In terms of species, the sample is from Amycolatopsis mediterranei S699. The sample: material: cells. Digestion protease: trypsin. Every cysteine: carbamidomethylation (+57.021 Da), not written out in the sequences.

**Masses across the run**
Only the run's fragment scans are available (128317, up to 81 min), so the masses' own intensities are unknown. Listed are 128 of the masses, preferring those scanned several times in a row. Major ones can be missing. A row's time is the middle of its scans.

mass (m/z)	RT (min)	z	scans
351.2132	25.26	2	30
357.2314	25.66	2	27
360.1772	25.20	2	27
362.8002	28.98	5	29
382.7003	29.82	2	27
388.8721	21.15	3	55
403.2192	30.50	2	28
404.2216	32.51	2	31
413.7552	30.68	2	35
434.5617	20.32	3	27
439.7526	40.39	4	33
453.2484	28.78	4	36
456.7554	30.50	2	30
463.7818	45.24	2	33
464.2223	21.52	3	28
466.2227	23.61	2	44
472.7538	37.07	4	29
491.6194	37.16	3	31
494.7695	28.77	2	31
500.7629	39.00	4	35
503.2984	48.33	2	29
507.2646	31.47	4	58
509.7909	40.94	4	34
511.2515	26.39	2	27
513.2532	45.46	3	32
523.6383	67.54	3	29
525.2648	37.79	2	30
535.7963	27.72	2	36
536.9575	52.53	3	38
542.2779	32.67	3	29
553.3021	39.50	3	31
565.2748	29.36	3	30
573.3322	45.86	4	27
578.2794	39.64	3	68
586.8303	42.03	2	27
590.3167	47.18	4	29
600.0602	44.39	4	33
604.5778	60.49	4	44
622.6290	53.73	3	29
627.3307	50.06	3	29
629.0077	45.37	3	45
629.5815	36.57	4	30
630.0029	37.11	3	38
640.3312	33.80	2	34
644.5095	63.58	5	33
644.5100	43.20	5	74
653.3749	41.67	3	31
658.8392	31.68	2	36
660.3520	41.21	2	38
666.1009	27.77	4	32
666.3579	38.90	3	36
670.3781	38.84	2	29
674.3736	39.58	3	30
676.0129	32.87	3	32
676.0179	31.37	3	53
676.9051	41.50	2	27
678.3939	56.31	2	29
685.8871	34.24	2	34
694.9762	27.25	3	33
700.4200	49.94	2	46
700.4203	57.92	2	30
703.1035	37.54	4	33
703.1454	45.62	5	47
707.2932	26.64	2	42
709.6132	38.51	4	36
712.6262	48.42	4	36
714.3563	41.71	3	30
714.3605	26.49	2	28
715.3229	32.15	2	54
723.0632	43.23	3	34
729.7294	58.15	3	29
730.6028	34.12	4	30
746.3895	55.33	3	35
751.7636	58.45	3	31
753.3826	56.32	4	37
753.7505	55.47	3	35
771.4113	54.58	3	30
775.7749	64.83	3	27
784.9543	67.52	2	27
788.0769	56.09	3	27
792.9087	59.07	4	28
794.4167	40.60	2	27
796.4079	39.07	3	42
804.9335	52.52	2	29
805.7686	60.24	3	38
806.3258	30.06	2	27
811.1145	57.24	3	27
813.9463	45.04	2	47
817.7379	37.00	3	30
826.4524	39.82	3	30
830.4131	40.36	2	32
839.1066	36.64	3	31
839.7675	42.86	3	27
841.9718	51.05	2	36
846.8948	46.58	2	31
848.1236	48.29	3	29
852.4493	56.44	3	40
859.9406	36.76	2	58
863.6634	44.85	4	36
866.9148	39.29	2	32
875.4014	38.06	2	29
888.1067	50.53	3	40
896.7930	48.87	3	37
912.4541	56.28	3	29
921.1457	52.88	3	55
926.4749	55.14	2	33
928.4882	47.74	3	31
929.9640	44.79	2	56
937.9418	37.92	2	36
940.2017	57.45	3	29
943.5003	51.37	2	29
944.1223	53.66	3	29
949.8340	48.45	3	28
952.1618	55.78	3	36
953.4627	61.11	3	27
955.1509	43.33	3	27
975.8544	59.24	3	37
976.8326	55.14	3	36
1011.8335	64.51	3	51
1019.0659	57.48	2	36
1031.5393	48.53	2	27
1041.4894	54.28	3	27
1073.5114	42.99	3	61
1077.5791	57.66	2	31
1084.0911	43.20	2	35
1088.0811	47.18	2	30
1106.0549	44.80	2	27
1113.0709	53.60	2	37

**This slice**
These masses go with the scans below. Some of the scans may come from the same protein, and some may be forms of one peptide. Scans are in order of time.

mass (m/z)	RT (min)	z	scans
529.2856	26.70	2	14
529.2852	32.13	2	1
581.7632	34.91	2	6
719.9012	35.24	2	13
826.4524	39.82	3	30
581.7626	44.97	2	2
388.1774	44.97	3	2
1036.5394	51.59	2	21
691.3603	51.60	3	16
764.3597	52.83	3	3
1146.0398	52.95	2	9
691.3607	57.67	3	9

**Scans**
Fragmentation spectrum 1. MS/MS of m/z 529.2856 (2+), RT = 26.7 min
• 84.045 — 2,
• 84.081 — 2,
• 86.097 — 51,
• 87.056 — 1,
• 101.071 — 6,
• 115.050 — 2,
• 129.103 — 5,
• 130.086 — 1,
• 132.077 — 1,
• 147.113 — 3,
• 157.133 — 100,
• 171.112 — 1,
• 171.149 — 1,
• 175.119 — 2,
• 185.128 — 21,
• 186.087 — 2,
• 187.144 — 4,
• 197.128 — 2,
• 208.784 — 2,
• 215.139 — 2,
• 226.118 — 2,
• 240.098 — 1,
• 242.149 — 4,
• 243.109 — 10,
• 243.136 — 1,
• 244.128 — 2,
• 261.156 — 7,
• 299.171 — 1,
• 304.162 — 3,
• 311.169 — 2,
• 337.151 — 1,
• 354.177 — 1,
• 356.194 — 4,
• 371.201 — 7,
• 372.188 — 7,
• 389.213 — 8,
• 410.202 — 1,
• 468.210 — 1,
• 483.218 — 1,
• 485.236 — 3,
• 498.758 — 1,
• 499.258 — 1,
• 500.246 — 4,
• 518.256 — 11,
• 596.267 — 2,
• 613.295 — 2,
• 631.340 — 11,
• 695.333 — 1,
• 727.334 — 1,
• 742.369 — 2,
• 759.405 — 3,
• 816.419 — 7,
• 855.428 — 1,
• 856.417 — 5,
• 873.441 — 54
Rank 1: AIGGQLEQNK (0.99)
Source protein: Branched-chain amino acid ABC transporter periplasmic protein (RAM_31480, A0A9R0UBG1)
Fragment assignments: 84.045 Imm-E-H2O, 84.081 Imm-K-NH3, 86.097 Imm-L/I, 87.056 Imm-N, 101.071 Imm-Q, 115.050 internal-GG, 129.103 y1-H2O, 130.086 y1-NH3, 147.113 y1, 157.133 a2, 171.112 internal-IG, 185.128 b2, 186.087 internal-GQ, 215.139 internal-LE-CO, 242.149 b3, 243.109 internal-QN, 243.136 internal-LE, 244.128 y2-NH3, 261.156 y2, 299.171 b4, 356.194 internal-IGGQ, 371.201 y6-H2O 2+, 372.188 y3-NH3, 389.213 y3, 410.202 b5-NH3, 485.236 internal-LEQN, 500.246 y4-H2O, 518.256 y4, 631.340 y5, 742.369 y6-NH3, 759.405 y6, 816.419 y7, 855.428 y8-H2O, 856.417 y8-NH3, 873.441 y8

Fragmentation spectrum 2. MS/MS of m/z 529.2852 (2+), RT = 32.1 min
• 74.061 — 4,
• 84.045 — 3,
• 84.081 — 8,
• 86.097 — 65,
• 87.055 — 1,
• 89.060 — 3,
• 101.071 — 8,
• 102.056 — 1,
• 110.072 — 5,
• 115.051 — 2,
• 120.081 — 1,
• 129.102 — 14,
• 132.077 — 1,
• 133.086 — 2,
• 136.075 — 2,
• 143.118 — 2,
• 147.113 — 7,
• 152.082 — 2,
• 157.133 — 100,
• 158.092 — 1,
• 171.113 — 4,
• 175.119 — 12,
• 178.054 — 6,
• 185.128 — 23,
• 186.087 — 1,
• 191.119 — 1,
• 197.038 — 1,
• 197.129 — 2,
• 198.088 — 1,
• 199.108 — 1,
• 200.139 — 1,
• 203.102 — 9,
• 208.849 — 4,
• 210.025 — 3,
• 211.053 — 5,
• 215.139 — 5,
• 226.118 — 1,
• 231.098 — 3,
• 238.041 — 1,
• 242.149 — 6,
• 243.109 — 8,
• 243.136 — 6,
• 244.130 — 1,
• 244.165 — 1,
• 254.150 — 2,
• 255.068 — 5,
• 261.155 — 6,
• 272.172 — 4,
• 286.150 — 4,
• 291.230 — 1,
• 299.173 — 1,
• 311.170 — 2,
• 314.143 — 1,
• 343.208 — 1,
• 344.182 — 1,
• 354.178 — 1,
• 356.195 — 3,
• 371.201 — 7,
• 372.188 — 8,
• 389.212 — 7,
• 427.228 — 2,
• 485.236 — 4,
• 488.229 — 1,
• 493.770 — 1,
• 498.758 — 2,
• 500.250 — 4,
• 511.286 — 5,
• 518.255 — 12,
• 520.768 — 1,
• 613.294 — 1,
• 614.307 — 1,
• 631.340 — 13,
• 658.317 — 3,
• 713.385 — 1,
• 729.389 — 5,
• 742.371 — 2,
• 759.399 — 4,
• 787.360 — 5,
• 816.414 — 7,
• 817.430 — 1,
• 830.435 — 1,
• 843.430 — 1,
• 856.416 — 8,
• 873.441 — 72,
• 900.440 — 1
Same precursor as scan 1, but 5 min later. Shared peaks include that scan's y1, y2, y3, y4, y5, y6, y7 and y8.
Rank 1: AIGGQLEQNK (0.99)
Source protein: Branched-chain amino acid ABC transporter periplasmic protein (RAM_31480, A0A9R0UBG1)
Fragment assignments: 84.045 Imm-E-H2O, 84.081 Imm-K-NH3, 86.097 Imm-L/I, 87.055 Imm-N, 101.071 Imm-Q, 102.056 Imm-E, 115.051 internal-GG, 129.102 y1-H2O, 143.118 internal-IG-CO, 147.113 y1, 157.133 a2, 158.092 internal-GQ-CO, 171.113 internal-IG, 185.128 b2, 186.087 internal-GQ, 242.149 b3, 243.109 internal-QN, 244.130 y2-NH3, 261.155 y2, 299.173 b4, 356.195 internal-IGGQ, 371.201 y6-H2O 2+, 372.188 y3-NH3, 389.212 y3, 427.228 b5, 485.236 internal-LEQN, 493.770 y9 2+, 500.250 y4-H2O, 518.255 y4, 520.768 prec-NH3 2+, 614.307 y5-NH3, 631.340 y5, 742.371 y6-NH3, 759.399 y6, 816.414 y7, 856.416 y8-NH3, 873.441 y8

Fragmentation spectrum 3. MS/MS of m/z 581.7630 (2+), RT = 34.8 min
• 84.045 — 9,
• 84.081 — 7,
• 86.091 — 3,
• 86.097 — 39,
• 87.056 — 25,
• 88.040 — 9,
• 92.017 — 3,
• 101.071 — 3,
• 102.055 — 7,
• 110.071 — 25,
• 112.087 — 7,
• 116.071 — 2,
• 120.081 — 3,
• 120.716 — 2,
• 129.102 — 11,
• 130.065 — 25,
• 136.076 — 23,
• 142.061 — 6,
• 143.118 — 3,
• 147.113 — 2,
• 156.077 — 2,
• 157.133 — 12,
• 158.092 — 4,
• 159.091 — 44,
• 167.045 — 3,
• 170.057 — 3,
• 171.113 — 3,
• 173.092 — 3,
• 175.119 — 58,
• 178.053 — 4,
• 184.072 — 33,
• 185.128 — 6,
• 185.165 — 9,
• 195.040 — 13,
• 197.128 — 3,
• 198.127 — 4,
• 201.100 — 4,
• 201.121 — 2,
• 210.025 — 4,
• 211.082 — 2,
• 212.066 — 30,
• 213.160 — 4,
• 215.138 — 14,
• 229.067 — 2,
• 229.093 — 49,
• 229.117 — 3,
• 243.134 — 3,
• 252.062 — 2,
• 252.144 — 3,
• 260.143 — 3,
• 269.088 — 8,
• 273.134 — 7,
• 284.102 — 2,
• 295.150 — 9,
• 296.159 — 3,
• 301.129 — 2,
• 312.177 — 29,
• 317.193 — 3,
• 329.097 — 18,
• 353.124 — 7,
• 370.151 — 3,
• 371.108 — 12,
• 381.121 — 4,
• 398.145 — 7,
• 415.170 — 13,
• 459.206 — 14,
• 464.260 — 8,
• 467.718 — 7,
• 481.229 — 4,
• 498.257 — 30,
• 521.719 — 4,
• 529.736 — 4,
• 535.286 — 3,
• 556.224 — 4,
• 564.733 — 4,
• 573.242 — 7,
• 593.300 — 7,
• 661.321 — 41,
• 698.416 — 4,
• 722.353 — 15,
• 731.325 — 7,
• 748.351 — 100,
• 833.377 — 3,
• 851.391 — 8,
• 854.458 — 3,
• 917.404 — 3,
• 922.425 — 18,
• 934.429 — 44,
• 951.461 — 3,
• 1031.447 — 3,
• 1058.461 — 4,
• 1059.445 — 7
Rank 1: NNWSYWHR (0.99)
Source protein: Branched-chain amino acid ABC transporter periplasmic protein (RAM_31480, A0A9R0UBG1)
Fragment assignments: 87.056 a1, 110.071 Imm-H, 112.087 Imm-R-NH3, 136.076 Imm-Y, 158.092 y1-NH3, 159.091 Imm-W, 175.119 y1, 201.100 a2, 211.082 b2-H2O, 212.066 b2-NH3, 229.093 b2, 273.134 internal-NW-CO, 295.150 y2-NH3, 301.129 internal-NW, 312.177 y2, 398.145 b3-NH3, 415.170 b3, 459.206 y6-NH3 2+, 467.718 y6 2+, 481.229 y3-NH3, 498.257 y3, 573.242 prec-NH3 2+, 661.321 y4, 731.325 y5-NH3, 748.351 y5, 917.404 y6-NH3, 934.429 y6, 1031.447 y7-NH3

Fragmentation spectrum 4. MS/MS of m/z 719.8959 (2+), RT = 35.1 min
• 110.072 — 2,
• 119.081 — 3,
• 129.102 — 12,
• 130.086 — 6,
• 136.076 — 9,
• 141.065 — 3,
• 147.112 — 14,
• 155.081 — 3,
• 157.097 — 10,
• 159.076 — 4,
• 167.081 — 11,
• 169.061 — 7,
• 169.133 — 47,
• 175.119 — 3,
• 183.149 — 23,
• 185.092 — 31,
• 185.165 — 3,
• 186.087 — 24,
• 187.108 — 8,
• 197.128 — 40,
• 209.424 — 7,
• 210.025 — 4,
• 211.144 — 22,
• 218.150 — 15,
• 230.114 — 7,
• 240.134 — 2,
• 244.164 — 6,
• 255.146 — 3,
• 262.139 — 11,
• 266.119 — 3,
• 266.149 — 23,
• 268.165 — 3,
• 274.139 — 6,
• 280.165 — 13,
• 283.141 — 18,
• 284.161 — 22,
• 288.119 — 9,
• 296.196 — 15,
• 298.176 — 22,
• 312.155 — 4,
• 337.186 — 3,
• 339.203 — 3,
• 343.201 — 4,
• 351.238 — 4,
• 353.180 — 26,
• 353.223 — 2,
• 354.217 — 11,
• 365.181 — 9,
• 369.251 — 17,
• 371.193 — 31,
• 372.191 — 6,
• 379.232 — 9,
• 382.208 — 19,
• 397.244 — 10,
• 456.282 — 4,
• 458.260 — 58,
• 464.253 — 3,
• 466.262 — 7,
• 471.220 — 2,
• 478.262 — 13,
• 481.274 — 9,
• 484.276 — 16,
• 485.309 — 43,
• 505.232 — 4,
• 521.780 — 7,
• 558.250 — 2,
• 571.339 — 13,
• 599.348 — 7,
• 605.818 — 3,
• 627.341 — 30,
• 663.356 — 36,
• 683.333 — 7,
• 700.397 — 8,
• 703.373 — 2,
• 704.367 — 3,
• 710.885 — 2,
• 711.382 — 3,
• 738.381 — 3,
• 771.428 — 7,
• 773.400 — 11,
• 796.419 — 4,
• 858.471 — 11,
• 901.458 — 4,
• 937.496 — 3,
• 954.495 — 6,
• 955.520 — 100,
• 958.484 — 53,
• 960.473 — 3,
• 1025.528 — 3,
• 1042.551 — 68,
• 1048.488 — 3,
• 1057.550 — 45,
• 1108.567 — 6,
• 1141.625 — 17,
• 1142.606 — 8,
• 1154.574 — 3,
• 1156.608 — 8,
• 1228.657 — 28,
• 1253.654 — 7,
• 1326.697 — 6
Rank 1: IPSVSPSATNPGLAK (0.99)
Source protein: Branched-chain amino acid ABC transporter periplasmic protein (RAM_31480, A0A9R0UBG1)
Fragment assignments: 129.102 y1-H2O, 130.086 y1-NH3, 141.065 internal-SA-H2O, 147.112 y1, 155.081 internal-PG, 157.097 internal-PS-CO, 159.076 internal-SA, 167.081 internal-PS-H2O, 183.149 a2, 185.092 internal-PS, 187.108 internal-SV, 211.144 b2, 218.150 y2, 266.149 internal-PSV-H2O, 268.165 internal-PGL, 274.139 internal-SVS, 280.165 b3-H2O, 284.161 internal-PSV, 298.176 b3, 339.203 internal-PGLA, 369.251 a4, 371.193 internal-PSVS, 379.232 b4-H2O, 397.244 b4, 456.282 a5, 466.262 b5-H2O, 471.220 internal-PSATN, 478.262 y10 2+, 484.276 b5, 485.309 y5, 521.780 y11 2+, 599.348 y6, 605.818 y13-H2O 2+, 663.356 y14 2+, 700.397 y7, 710.885 prec-H2O 2+, 711.382 prec-NH3 2+, 771.428 y8, 858.471 y9, 954.495 b10, 955.520 y10, 1025.528 y11-NH3, 1042.551 y11, 1108.567 b12, 1141.625 y12, 1228.657 y13
Probably mixed in: ANPVVGQSDLPVDK, charge 2, m/z 719.88; its peaks: 186.087 b2, 262.139 y2, 283.141 b3, 382.208 b4, 458.260 y4, 481.274 b5, 773.400 y7, 901.458 y8, 958.484 y9, 1057.550 y10

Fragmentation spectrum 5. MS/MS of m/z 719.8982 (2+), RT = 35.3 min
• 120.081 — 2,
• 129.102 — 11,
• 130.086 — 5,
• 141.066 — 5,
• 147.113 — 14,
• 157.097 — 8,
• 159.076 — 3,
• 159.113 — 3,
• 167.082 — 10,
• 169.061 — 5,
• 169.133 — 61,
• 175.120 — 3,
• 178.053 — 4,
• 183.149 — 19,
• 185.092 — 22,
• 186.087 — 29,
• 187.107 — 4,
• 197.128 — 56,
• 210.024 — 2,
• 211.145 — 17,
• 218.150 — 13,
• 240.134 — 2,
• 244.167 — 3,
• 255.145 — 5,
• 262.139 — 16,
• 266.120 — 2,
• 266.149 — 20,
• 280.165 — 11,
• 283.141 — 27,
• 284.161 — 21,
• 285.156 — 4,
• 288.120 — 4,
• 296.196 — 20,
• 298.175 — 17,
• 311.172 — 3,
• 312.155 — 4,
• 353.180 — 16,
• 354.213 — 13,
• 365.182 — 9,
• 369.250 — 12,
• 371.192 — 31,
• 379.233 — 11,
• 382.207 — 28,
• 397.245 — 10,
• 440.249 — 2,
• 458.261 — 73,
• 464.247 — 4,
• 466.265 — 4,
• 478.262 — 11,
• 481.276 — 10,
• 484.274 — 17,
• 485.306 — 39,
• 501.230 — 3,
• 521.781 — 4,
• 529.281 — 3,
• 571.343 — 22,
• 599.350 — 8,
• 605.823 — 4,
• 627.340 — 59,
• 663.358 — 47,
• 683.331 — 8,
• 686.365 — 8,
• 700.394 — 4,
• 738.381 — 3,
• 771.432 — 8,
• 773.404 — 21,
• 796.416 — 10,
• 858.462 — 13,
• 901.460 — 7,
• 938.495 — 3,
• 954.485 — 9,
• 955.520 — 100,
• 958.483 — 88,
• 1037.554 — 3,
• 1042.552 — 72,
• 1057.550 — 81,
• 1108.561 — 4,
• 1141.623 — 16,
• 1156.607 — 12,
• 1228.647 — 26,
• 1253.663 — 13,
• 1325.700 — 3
Same precursor as scan 4 and at about the same time. Shared peaks include scan 4's y9, y10, y10 2+, y11, y11 2+, y12, y13 and y14 2+.
Rank 1: IPSVSPSATNPGLAK (0.99)
Source protein: Branched-chain amino acid ABC transporter periplasmic protein (RAM_31480, A0A9R0UBG1)
Fragment assignments: 129.102 y1-H2O, 130.086 y1-NH3, 147.113 y1, 183.149 a2, 211.145 b2, 218.150 y2, 266.149 internal-PSV-H2O, 280.165 b3-H2O, 284.161 internal-PSV, 298.175 b3, 369.250 a4, 371.192 internal-PSVS, 379.233 b4-H2O, 397.245 b4, 466.265 b5-H2O, 478.262 y10 2+, 484.274 b5, 485.306 y5, 521.781 y11 2+, 599.350 y6, 605.823 y13-H2O 2+, 663.358 y14 2+, 700.394 y7, 771.432 y8, 858.462 y9, 938.495 y10-NH3, 954.485 b10, 955.520 y10, 1042.552 y11, 1108.561 b12, 1141.623 y12, 1228.647 y13, 1325.700 y14
Probably mixed in: ANPVVGQSDLPVDK, charge 2, m/z 719.88; its peaks: 186.087 b2, 262.139 y2, 283.141 b3, 382.207 b4, 458.261 y4, 481.276 b5, 571.343 y5, 773.404 y7, 901.460 y8, 958.483 y9, 1057.550 y10, 1253.663 y12

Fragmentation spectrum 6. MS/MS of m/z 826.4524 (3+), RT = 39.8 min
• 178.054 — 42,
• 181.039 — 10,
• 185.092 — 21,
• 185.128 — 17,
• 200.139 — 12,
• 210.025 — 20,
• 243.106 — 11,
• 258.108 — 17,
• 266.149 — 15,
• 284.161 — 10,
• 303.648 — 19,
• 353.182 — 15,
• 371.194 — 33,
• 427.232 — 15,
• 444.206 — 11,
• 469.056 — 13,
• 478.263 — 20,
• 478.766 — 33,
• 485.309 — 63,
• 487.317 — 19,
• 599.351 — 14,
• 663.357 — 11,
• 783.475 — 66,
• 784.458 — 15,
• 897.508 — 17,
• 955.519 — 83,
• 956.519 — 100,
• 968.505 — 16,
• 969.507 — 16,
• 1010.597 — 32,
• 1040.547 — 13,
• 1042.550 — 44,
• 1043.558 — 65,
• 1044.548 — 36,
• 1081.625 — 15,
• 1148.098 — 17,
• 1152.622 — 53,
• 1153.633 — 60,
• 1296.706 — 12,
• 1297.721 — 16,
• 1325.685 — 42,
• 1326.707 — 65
Compared with scan 5, the neutral mass is about 1038.55 Da heavier. The peaks in common include that scan's y5, y6, y10, y10 2+, y11, y14 and y14 2+.
Rank 1: AIGGQLEQNKIPSVSPSATNPGLAK (0.90)
Source protein: Branched-chain amino acid ABC transporter periplasmic protein (RAM_31480, A0A9R0UBG1)
Fragment assignments: 185.128 b2, 200.139 y2-H2O, 266.149 internal-PSV-H2O, 284.161 internal-PSV, 353.182 internal-QLE-H2O, 371.194 internal-QLE, 427.232 b5, 478.263 y10 2+, 485.309 y5, 599.351 y6, 663.357 y14 2+, 955.519 y10, 956.519 y10 iso1, 969.507 y19 2+, 1042.550 y11, 1152.622 b11, 1153.633 b11 iso1, 1325.685 y14
Probably mixed in: GAEVSQALNPAQQVIK, charge 2, m/z 826.95; its peaks: 258.108 b3, 444.206 b5, 783.475 y7, 897.508 y8, 1010.597 y9

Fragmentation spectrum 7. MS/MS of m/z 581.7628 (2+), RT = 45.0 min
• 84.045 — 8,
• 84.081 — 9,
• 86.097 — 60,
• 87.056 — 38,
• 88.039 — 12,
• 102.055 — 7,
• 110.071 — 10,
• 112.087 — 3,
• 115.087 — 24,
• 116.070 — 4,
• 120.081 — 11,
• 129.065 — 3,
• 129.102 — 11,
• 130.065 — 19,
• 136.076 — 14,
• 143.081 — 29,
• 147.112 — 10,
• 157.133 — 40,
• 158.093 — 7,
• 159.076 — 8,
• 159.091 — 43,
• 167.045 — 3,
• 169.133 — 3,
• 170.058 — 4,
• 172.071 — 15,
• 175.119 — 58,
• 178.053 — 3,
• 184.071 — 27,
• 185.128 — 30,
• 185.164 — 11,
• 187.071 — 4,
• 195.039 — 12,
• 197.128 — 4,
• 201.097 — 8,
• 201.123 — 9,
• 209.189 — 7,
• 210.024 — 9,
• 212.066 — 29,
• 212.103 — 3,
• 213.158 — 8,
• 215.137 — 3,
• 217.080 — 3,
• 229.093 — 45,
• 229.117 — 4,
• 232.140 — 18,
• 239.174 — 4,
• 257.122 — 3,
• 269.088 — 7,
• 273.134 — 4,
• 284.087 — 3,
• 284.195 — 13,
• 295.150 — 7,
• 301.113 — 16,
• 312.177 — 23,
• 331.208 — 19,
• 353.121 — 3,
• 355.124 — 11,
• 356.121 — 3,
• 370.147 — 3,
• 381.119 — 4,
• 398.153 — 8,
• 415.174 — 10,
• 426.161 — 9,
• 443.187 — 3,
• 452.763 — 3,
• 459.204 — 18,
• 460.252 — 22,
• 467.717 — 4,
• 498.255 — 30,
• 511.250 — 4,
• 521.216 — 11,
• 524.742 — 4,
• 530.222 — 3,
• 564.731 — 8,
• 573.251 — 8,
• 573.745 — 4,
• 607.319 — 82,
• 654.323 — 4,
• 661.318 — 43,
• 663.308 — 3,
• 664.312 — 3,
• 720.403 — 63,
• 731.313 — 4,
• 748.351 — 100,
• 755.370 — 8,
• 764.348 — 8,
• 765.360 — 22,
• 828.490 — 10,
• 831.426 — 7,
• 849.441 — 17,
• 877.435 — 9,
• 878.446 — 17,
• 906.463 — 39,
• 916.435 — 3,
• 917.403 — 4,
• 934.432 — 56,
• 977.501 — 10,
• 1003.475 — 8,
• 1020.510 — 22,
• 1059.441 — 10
Same precursor as scan 3, but 10 min later. Recurring here: that scan's b3, y1, y2, y3, y4, y5, y6 and y6 2+.
Rank 1: NNWSYWHR (0.99)
Source protein: Branched-chain amino acid ABC transporter periplasmic protein (RAM_31480, A0A9R0UBG1)
Fragment assignments: 87.056 a1, 110.071 Imm-H, 112.087 Imm-R-NH3, 136.076 Imm-Y, 158.093 y1-NH3, 159.091 Imm-W, 175.119 y1, 201.097 a2, 212.066 b2-NH3, 229.093 b2, 295.150 y2-NH3, 312.177 y2, 415.174 b3, 459.204 y6-NH3 2+, 467.717 y6 2+, 498.255 y3, 524.742 y7 2+, 573.251 prec-NH3 2+, 661.318 y4, 748.351 y5, 917.403 y6-NH3, 934.432 y6
Probably mixed in: AANGEIFEVGR, charge 2, m/z 581.80; its peaks: 143.081 b2, 232.140 y2, 257.122 b3, 331.208 y3, 443.187 b5, 460.252 y4, 607.319 y5, 720.403 y6, 849.441 y7, 906.463 y8, 1020.510 y9

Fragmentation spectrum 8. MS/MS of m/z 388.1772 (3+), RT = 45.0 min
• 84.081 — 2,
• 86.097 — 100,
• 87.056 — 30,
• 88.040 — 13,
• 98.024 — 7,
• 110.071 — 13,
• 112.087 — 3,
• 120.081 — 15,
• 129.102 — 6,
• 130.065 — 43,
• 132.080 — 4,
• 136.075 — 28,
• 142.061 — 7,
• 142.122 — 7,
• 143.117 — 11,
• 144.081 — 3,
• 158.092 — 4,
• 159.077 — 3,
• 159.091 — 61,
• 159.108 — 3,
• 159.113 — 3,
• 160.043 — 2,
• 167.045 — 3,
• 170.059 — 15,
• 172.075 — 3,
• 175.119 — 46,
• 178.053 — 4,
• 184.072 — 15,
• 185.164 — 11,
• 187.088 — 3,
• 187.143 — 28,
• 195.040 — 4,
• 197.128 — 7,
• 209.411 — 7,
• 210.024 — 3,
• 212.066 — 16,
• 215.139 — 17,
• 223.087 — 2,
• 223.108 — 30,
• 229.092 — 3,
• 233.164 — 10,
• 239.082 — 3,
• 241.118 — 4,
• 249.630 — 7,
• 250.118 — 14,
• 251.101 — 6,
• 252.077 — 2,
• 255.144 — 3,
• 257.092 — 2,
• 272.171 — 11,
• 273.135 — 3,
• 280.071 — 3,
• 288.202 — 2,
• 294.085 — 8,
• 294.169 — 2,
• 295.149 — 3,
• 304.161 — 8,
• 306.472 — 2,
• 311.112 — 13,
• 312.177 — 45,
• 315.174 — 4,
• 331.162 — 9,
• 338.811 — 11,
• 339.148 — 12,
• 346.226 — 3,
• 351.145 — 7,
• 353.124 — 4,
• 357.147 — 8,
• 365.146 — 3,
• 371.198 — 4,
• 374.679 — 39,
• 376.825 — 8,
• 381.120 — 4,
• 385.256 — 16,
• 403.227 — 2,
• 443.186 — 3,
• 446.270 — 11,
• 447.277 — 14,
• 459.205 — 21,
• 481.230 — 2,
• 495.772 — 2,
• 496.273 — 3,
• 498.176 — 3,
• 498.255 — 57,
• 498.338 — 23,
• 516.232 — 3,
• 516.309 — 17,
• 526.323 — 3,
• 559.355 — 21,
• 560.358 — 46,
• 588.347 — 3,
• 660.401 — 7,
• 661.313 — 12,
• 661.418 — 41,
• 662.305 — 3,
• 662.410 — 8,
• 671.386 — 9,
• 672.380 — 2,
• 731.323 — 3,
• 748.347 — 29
The same neutral mass as scan 7, at another charge and at about the same time. Recurring here: that scan's b2, y1, y2, y3, y4 and y5.
Rank 1: NNWSYWHR (0.99)
Source protein: Branched-chain amino acid ABC transporter periplasmic protein (RAM_31480, A0A9R0UBG1)
Fragment assignments: 87.056 a1, 110.071 Imm-H, 112.087 Imm-R-NH3, 136.075 Imm-Y, 158.092 y1-NH3, 159.091 Imm-W, 175.119 y1, 212.066 b2-NH3, 229.092 b2, 241.118 y3-NH3 2+, 249.630 y3 2+, 295.149 y2-NH3, 312.177 y2, 331.162 y4 2+, 374.679 y5 2+, 459.205 y6-NH3 2+, 481.230 y3-NH3, 498.255 y3, 516.232 y7-NH3 2+, 661.313 y4, 731.323 y5-NH3, 748.347 y5

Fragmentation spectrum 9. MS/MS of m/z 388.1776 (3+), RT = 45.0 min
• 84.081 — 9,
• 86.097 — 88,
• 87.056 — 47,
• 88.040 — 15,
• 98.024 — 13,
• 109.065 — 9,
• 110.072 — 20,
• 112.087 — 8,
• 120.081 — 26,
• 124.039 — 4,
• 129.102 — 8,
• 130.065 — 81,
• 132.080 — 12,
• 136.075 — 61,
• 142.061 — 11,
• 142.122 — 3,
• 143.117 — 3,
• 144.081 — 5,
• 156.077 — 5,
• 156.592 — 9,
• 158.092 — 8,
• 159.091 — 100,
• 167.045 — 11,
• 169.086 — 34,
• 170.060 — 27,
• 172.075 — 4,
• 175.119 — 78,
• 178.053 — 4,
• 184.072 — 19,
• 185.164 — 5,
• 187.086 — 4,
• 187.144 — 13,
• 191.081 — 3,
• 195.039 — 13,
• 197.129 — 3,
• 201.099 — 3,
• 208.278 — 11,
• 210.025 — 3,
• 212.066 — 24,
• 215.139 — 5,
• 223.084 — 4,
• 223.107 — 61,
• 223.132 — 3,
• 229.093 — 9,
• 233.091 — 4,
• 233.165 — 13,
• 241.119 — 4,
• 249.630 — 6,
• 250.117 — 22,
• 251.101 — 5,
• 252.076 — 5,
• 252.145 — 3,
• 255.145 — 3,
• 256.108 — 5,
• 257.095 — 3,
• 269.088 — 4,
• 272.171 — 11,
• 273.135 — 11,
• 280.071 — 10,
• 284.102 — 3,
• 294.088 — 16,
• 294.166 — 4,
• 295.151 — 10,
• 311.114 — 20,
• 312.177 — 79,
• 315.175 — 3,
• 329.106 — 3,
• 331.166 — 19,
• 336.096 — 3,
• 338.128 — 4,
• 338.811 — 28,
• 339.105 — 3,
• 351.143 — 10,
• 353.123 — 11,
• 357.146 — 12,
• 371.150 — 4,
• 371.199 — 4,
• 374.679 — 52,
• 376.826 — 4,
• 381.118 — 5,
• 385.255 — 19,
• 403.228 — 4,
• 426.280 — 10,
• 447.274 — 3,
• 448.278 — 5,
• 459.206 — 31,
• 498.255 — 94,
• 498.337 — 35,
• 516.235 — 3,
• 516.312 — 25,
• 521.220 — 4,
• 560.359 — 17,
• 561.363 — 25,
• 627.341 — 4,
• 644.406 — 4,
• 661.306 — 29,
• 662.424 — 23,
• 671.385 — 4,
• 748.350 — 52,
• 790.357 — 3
Same neutral mass as scan 7, in a different charge state and at about the same time. Recurring here: that scan's b2, y1, y2, y3 and y5.
Rank 1: NNWSYWHR (0.99)
Source protein: Branched-chain amino acid ABC transporter periplasmic protein (RAM_31480, A0A9R0UBG1)
Fragment assignments: 87.056 a1, 110.072 Imm-H, 112.087 Imm-R-NH3, 136.075 Imm-Y, 156.592 y2 2+, 158.092 y1-NH3, 159.091 Imm-W, 175.119 y1, 201.099 a2, 212.066 b2-NH3, 223.107 internal-SY-CO, 229.093 b2, 233.091 internal-SY-H2O, 241.119 y3-NH3 2+, 249.630 y3 2+, 251.101 internal-SY, 294.166 y2-H2O, 295.151 y2-NH3, 312.177 y2, 331.166 y4 2+, 374.679 y5 2+, 459.206 y6-NH3 2+, 498.255 y3, 748.350 y5

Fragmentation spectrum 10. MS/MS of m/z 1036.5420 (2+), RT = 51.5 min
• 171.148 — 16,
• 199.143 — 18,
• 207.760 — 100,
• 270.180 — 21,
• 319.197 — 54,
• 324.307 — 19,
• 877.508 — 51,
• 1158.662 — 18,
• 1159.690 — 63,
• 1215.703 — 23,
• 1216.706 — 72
Rank 1: VVANDDDQGPAIANFLITAK (0.90)
Source protein: Branched-chain amino acid ABC transporter periplasmic protein (RAM_31480, A0A9R0UBG1)
Fragment assignments: 171.148 a2, 199.143 b2, 270.180 b3, 319.197 y3, 877.508 y8, 1215.703 y12

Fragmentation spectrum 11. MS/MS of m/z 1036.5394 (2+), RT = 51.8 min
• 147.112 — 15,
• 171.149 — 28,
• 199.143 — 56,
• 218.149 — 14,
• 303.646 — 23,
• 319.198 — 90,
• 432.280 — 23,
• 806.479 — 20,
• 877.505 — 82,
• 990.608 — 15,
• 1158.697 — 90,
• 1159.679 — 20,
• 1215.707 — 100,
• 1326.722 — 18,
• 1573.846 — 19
Same precursor as scan 10 and at about the same time. The peaks in common include scan 10's b2, y3, y8 and y12.
Rank 1: VVANDDDQGPAIANFLITAK (0.99)
Source protein: Branched-chain amino acid ABC transporter periplasmic protein (RAM_31480, A0A9R0UBG1)
Fragment assignments: 147.112 y1, 171.149 a2, 199.143 b2, 218.149 y2, 319.198 y3, 432.280 y4, 806.479 y7, 877.505 y8, 990.608 y9, 1158.697 y11, 1215.707 y12, 1326.722 y13-NH3, 1573.846 y15

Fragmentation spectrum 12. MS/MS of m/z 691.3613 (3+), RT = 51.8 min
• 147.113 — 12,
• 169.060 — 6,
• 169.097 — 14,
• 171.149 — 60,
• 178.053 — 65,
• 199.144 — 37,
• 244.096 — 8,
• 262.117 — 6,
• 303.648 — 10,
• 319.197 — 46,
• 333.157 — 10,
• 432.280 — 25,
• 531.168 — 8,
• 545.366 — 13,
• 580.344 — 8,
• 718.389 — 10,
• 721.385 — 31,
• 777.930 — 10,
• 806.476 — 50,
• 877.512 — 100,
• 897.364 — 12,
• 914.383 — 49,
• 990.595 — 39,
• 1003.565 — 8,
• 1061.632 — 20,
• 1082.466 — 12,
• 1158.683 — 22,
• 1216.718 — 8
Same neutral mass as scan 11, at another charge and at about the same time. Recurring here: scan 11's b2, y1, y3, y4, y7, y8, y9 and y11.
Rank 1: VVANDDDQGPAIANFLITAK (0.99)
Source protein: Branched-chain amino acid ABC transporter periplasmic protein (RAM_31480, A0A9R0UBG1)
Fragment assignments: 147.113 y1, 169.097 internal-PA, 171.149 a2, 199.144 b2, 262.117 internal-NF, 319.197 y3, 333.157 internal-ANF, 432.280 y4, 545.366 y5, 721.385 y14-NH3 2+, 806.476 y7, 877.512 y8, 897.364 b9-NH3, 914.383 b9, 990.595 y9, 1061.632 y10, 1082.466 b11, 1158.683 y11

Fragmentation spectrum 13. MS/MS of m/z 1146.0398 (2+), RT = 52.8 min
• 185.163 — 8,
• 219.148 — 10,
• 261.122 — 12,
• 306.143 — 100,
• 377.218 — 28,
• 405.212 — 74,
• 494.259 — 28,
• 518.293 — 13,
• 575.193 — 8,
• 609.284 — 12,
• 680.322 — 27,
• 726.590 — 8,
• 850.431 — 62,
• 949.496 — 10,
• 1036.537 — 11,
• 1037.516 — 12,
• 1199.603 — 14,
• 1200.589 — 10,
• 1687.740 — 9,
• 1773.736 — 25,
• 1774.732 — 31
Rank 1: SAFVISDDQEYSVGLADAFEK (0.99)
Source protein: Branched-chain amino acid ABC transporter periplasmic protein (RAM_31480, A0A9R0UBG1)
Fragment assignments: 306.143 b3, 377.218 a4, 405.212 b4, 494.259 y4, 518.293 b5, 609.284 y5, 680.322 y6, 850.431 y8, 949.496 y9, 1036.537 y10, 1199.603 y11

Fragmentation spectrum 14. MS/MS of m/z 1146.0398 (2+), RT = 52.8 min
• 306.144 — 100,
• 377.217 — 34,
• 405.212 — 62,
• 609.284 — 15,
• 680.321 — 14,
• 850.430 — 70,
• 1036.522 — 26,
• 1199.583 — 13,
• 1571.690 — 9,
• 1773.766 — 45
The same precursor as scan 13 and at about the same time. The peaks in common include that scan's b3, b4, y5, y6, y8, y10 and y11.
Rank 1: SAFVISDDQEYSVGLADAFEK (0.90)
Source protein: Branched-chain amino acid ABC transporter periplasmic protein (RAM_31480, A0A9R0UBG1)
Fragment assignments: 306.144 b3, 377.217 a4, 405.212 b4, 609.284 y5, 680.321 y6, 850.430 y8, 1036.522 y10, 1199.583 y11, 1571.690 y14, 1773.766 y16

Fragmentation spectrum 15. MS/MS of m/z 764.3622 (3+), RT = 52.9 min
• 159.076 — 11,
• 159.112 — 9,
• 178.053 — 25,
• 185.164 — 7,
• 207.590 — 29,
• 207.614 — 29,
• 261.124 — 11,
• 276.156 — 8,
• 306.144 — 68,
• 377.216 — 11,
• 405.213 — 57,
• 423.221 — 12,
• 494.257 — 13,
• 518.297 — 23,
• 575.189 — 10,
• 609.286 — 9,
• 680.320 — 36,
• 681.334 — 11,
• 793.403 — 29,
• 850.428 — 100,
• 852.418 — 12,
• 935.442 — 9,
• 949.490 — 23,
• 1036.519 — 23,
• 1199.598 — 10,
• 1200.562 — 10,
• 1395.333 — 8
The same neutral mass as scan 13, at another charge and at about the same time. Recurring here: scan 13's b5, y4, y5, y6, y8, y9, y10 and y11.
Rank 1: SAFVISDDQEYSVGLADAFEK (0.99)
Source protein: Branched-chain amino acid ABC transporter periplasmic protein (RAM_31480, A0A9R0UBG1)
Fragment assignments: 159.076 b2, 276.156 y2, 306.144 b3, 377.216 a4, 405.213 b4, 423.221 y3, 494.257 y4, 518.297 b5, 609.286 y5, 680.320 y6, 793.403 y7, 850.428 y8, 935.442 y17-NH3 2+, 949.490 y9, 1036.519 y10, 1199.598 y11

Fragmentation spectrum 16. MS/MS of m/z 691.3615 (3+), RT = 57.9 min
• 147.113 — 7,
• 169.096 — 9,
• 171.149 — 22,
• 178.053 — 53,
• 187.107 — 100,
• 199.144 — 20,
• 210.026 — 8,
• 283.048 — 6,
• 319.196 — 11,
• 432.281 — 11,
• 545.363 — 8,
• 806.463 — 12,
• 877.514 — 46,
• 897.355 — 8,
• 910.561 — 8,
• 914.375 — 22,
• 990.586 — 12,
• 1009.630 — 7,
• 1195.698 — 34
The same precursor as scan 12, but 6 min later. The peaks in common include that scan's b9, y1, y3, y4, y5, y7, y8 and y9.
Rank 1: VVANDDDQGPAIANFLITAK (0.90)
Source protein: Branched-chain amino acid ABC transporter periplasmic protein (RAM_31480, A0A9R0UBG1)
Fragment assignments: 147.113 y1, 169.096 internal-PA, 171.149 a2, 199.144 b2, 319.196 y3, 432.281 y4, 545.363 y5, 806.463 y7, 877.514 y8, 897.355 b9-NH3, 914.375 b9, 990.586 y9

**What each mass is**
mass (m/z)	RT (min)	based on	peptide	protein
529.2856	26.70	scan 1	AIGGQLEQNK	Branched-chain amino acid ABC transporter periplasmic protein (A0A9R0UBG1)
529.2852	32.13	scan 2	AIGGQLEQNK	Branched-chain amino acid ABC transporter periplasmic protein (A0A9R0UBG1)
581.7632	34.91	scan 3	NNWSYWHR	Branched-chain amino acid ABC transporter periplasmic protein (A0A9R0UBG1)
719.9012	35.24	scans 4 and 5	IPSVSPSATNPGLAK	Branched-chain amino acid ABC transporter periplasmic protein (A0A9R0UBG1)
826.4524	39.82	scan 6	AIGGQLEQNKIPSVSPSATNPGLAK	Branched-chain amino acid ABC transporter periplasmic protein (A0A9R0UBG1)
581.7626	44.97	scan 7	NNWSYWHR	Branched-chain amino acid ABC transporter periplasmic protein (A0A9R0UBG1)
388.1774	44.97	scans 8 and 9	NNWSYWHR	Branched-chain amino acid ABC transporter periplasmic protein (A0A9R0UBG1)
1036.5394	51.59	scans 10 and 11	VVANDDDQGPAIANFLITAK	Branched-chain amino acid ABC transporter periplasmic protein (A0A9R0UBG1)
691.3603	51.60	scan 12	VVANDDDQGPAIANFLITAK	Branched-chain amino acid ABC transporter periplasmic protein (A0A9R0UBG1)
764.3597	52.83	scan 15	SAFVISDDQEYSVGLADAFEK	Branched-chain amino acid ABC transporter periplasmic protein (A0A9R0UBG1)
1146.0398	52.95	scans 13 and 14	SAFVISDDQEYSVGLADAFEK	Branched-chain amino acid ABC transporter periplasmic protein (A0A9R0UBG1)
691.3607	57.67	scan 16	VVANDDDQGPAIANFLITAK	Branched-chain amino acid ABC transporter periplasmic protein (A0A9R0UBG1)

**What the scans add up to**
- Scans 1, 2, 3, 4, 5, 6, 7, 8, 9, 10, 11, 12, 13, 14, 15 and 16: 6 peptides of Branched-chain amino acid ABC transporter periplasmic protein (RAM_31480, A0A9R0UBG1). These scans cover residues 114-166 and 170-190 of its 383 residues.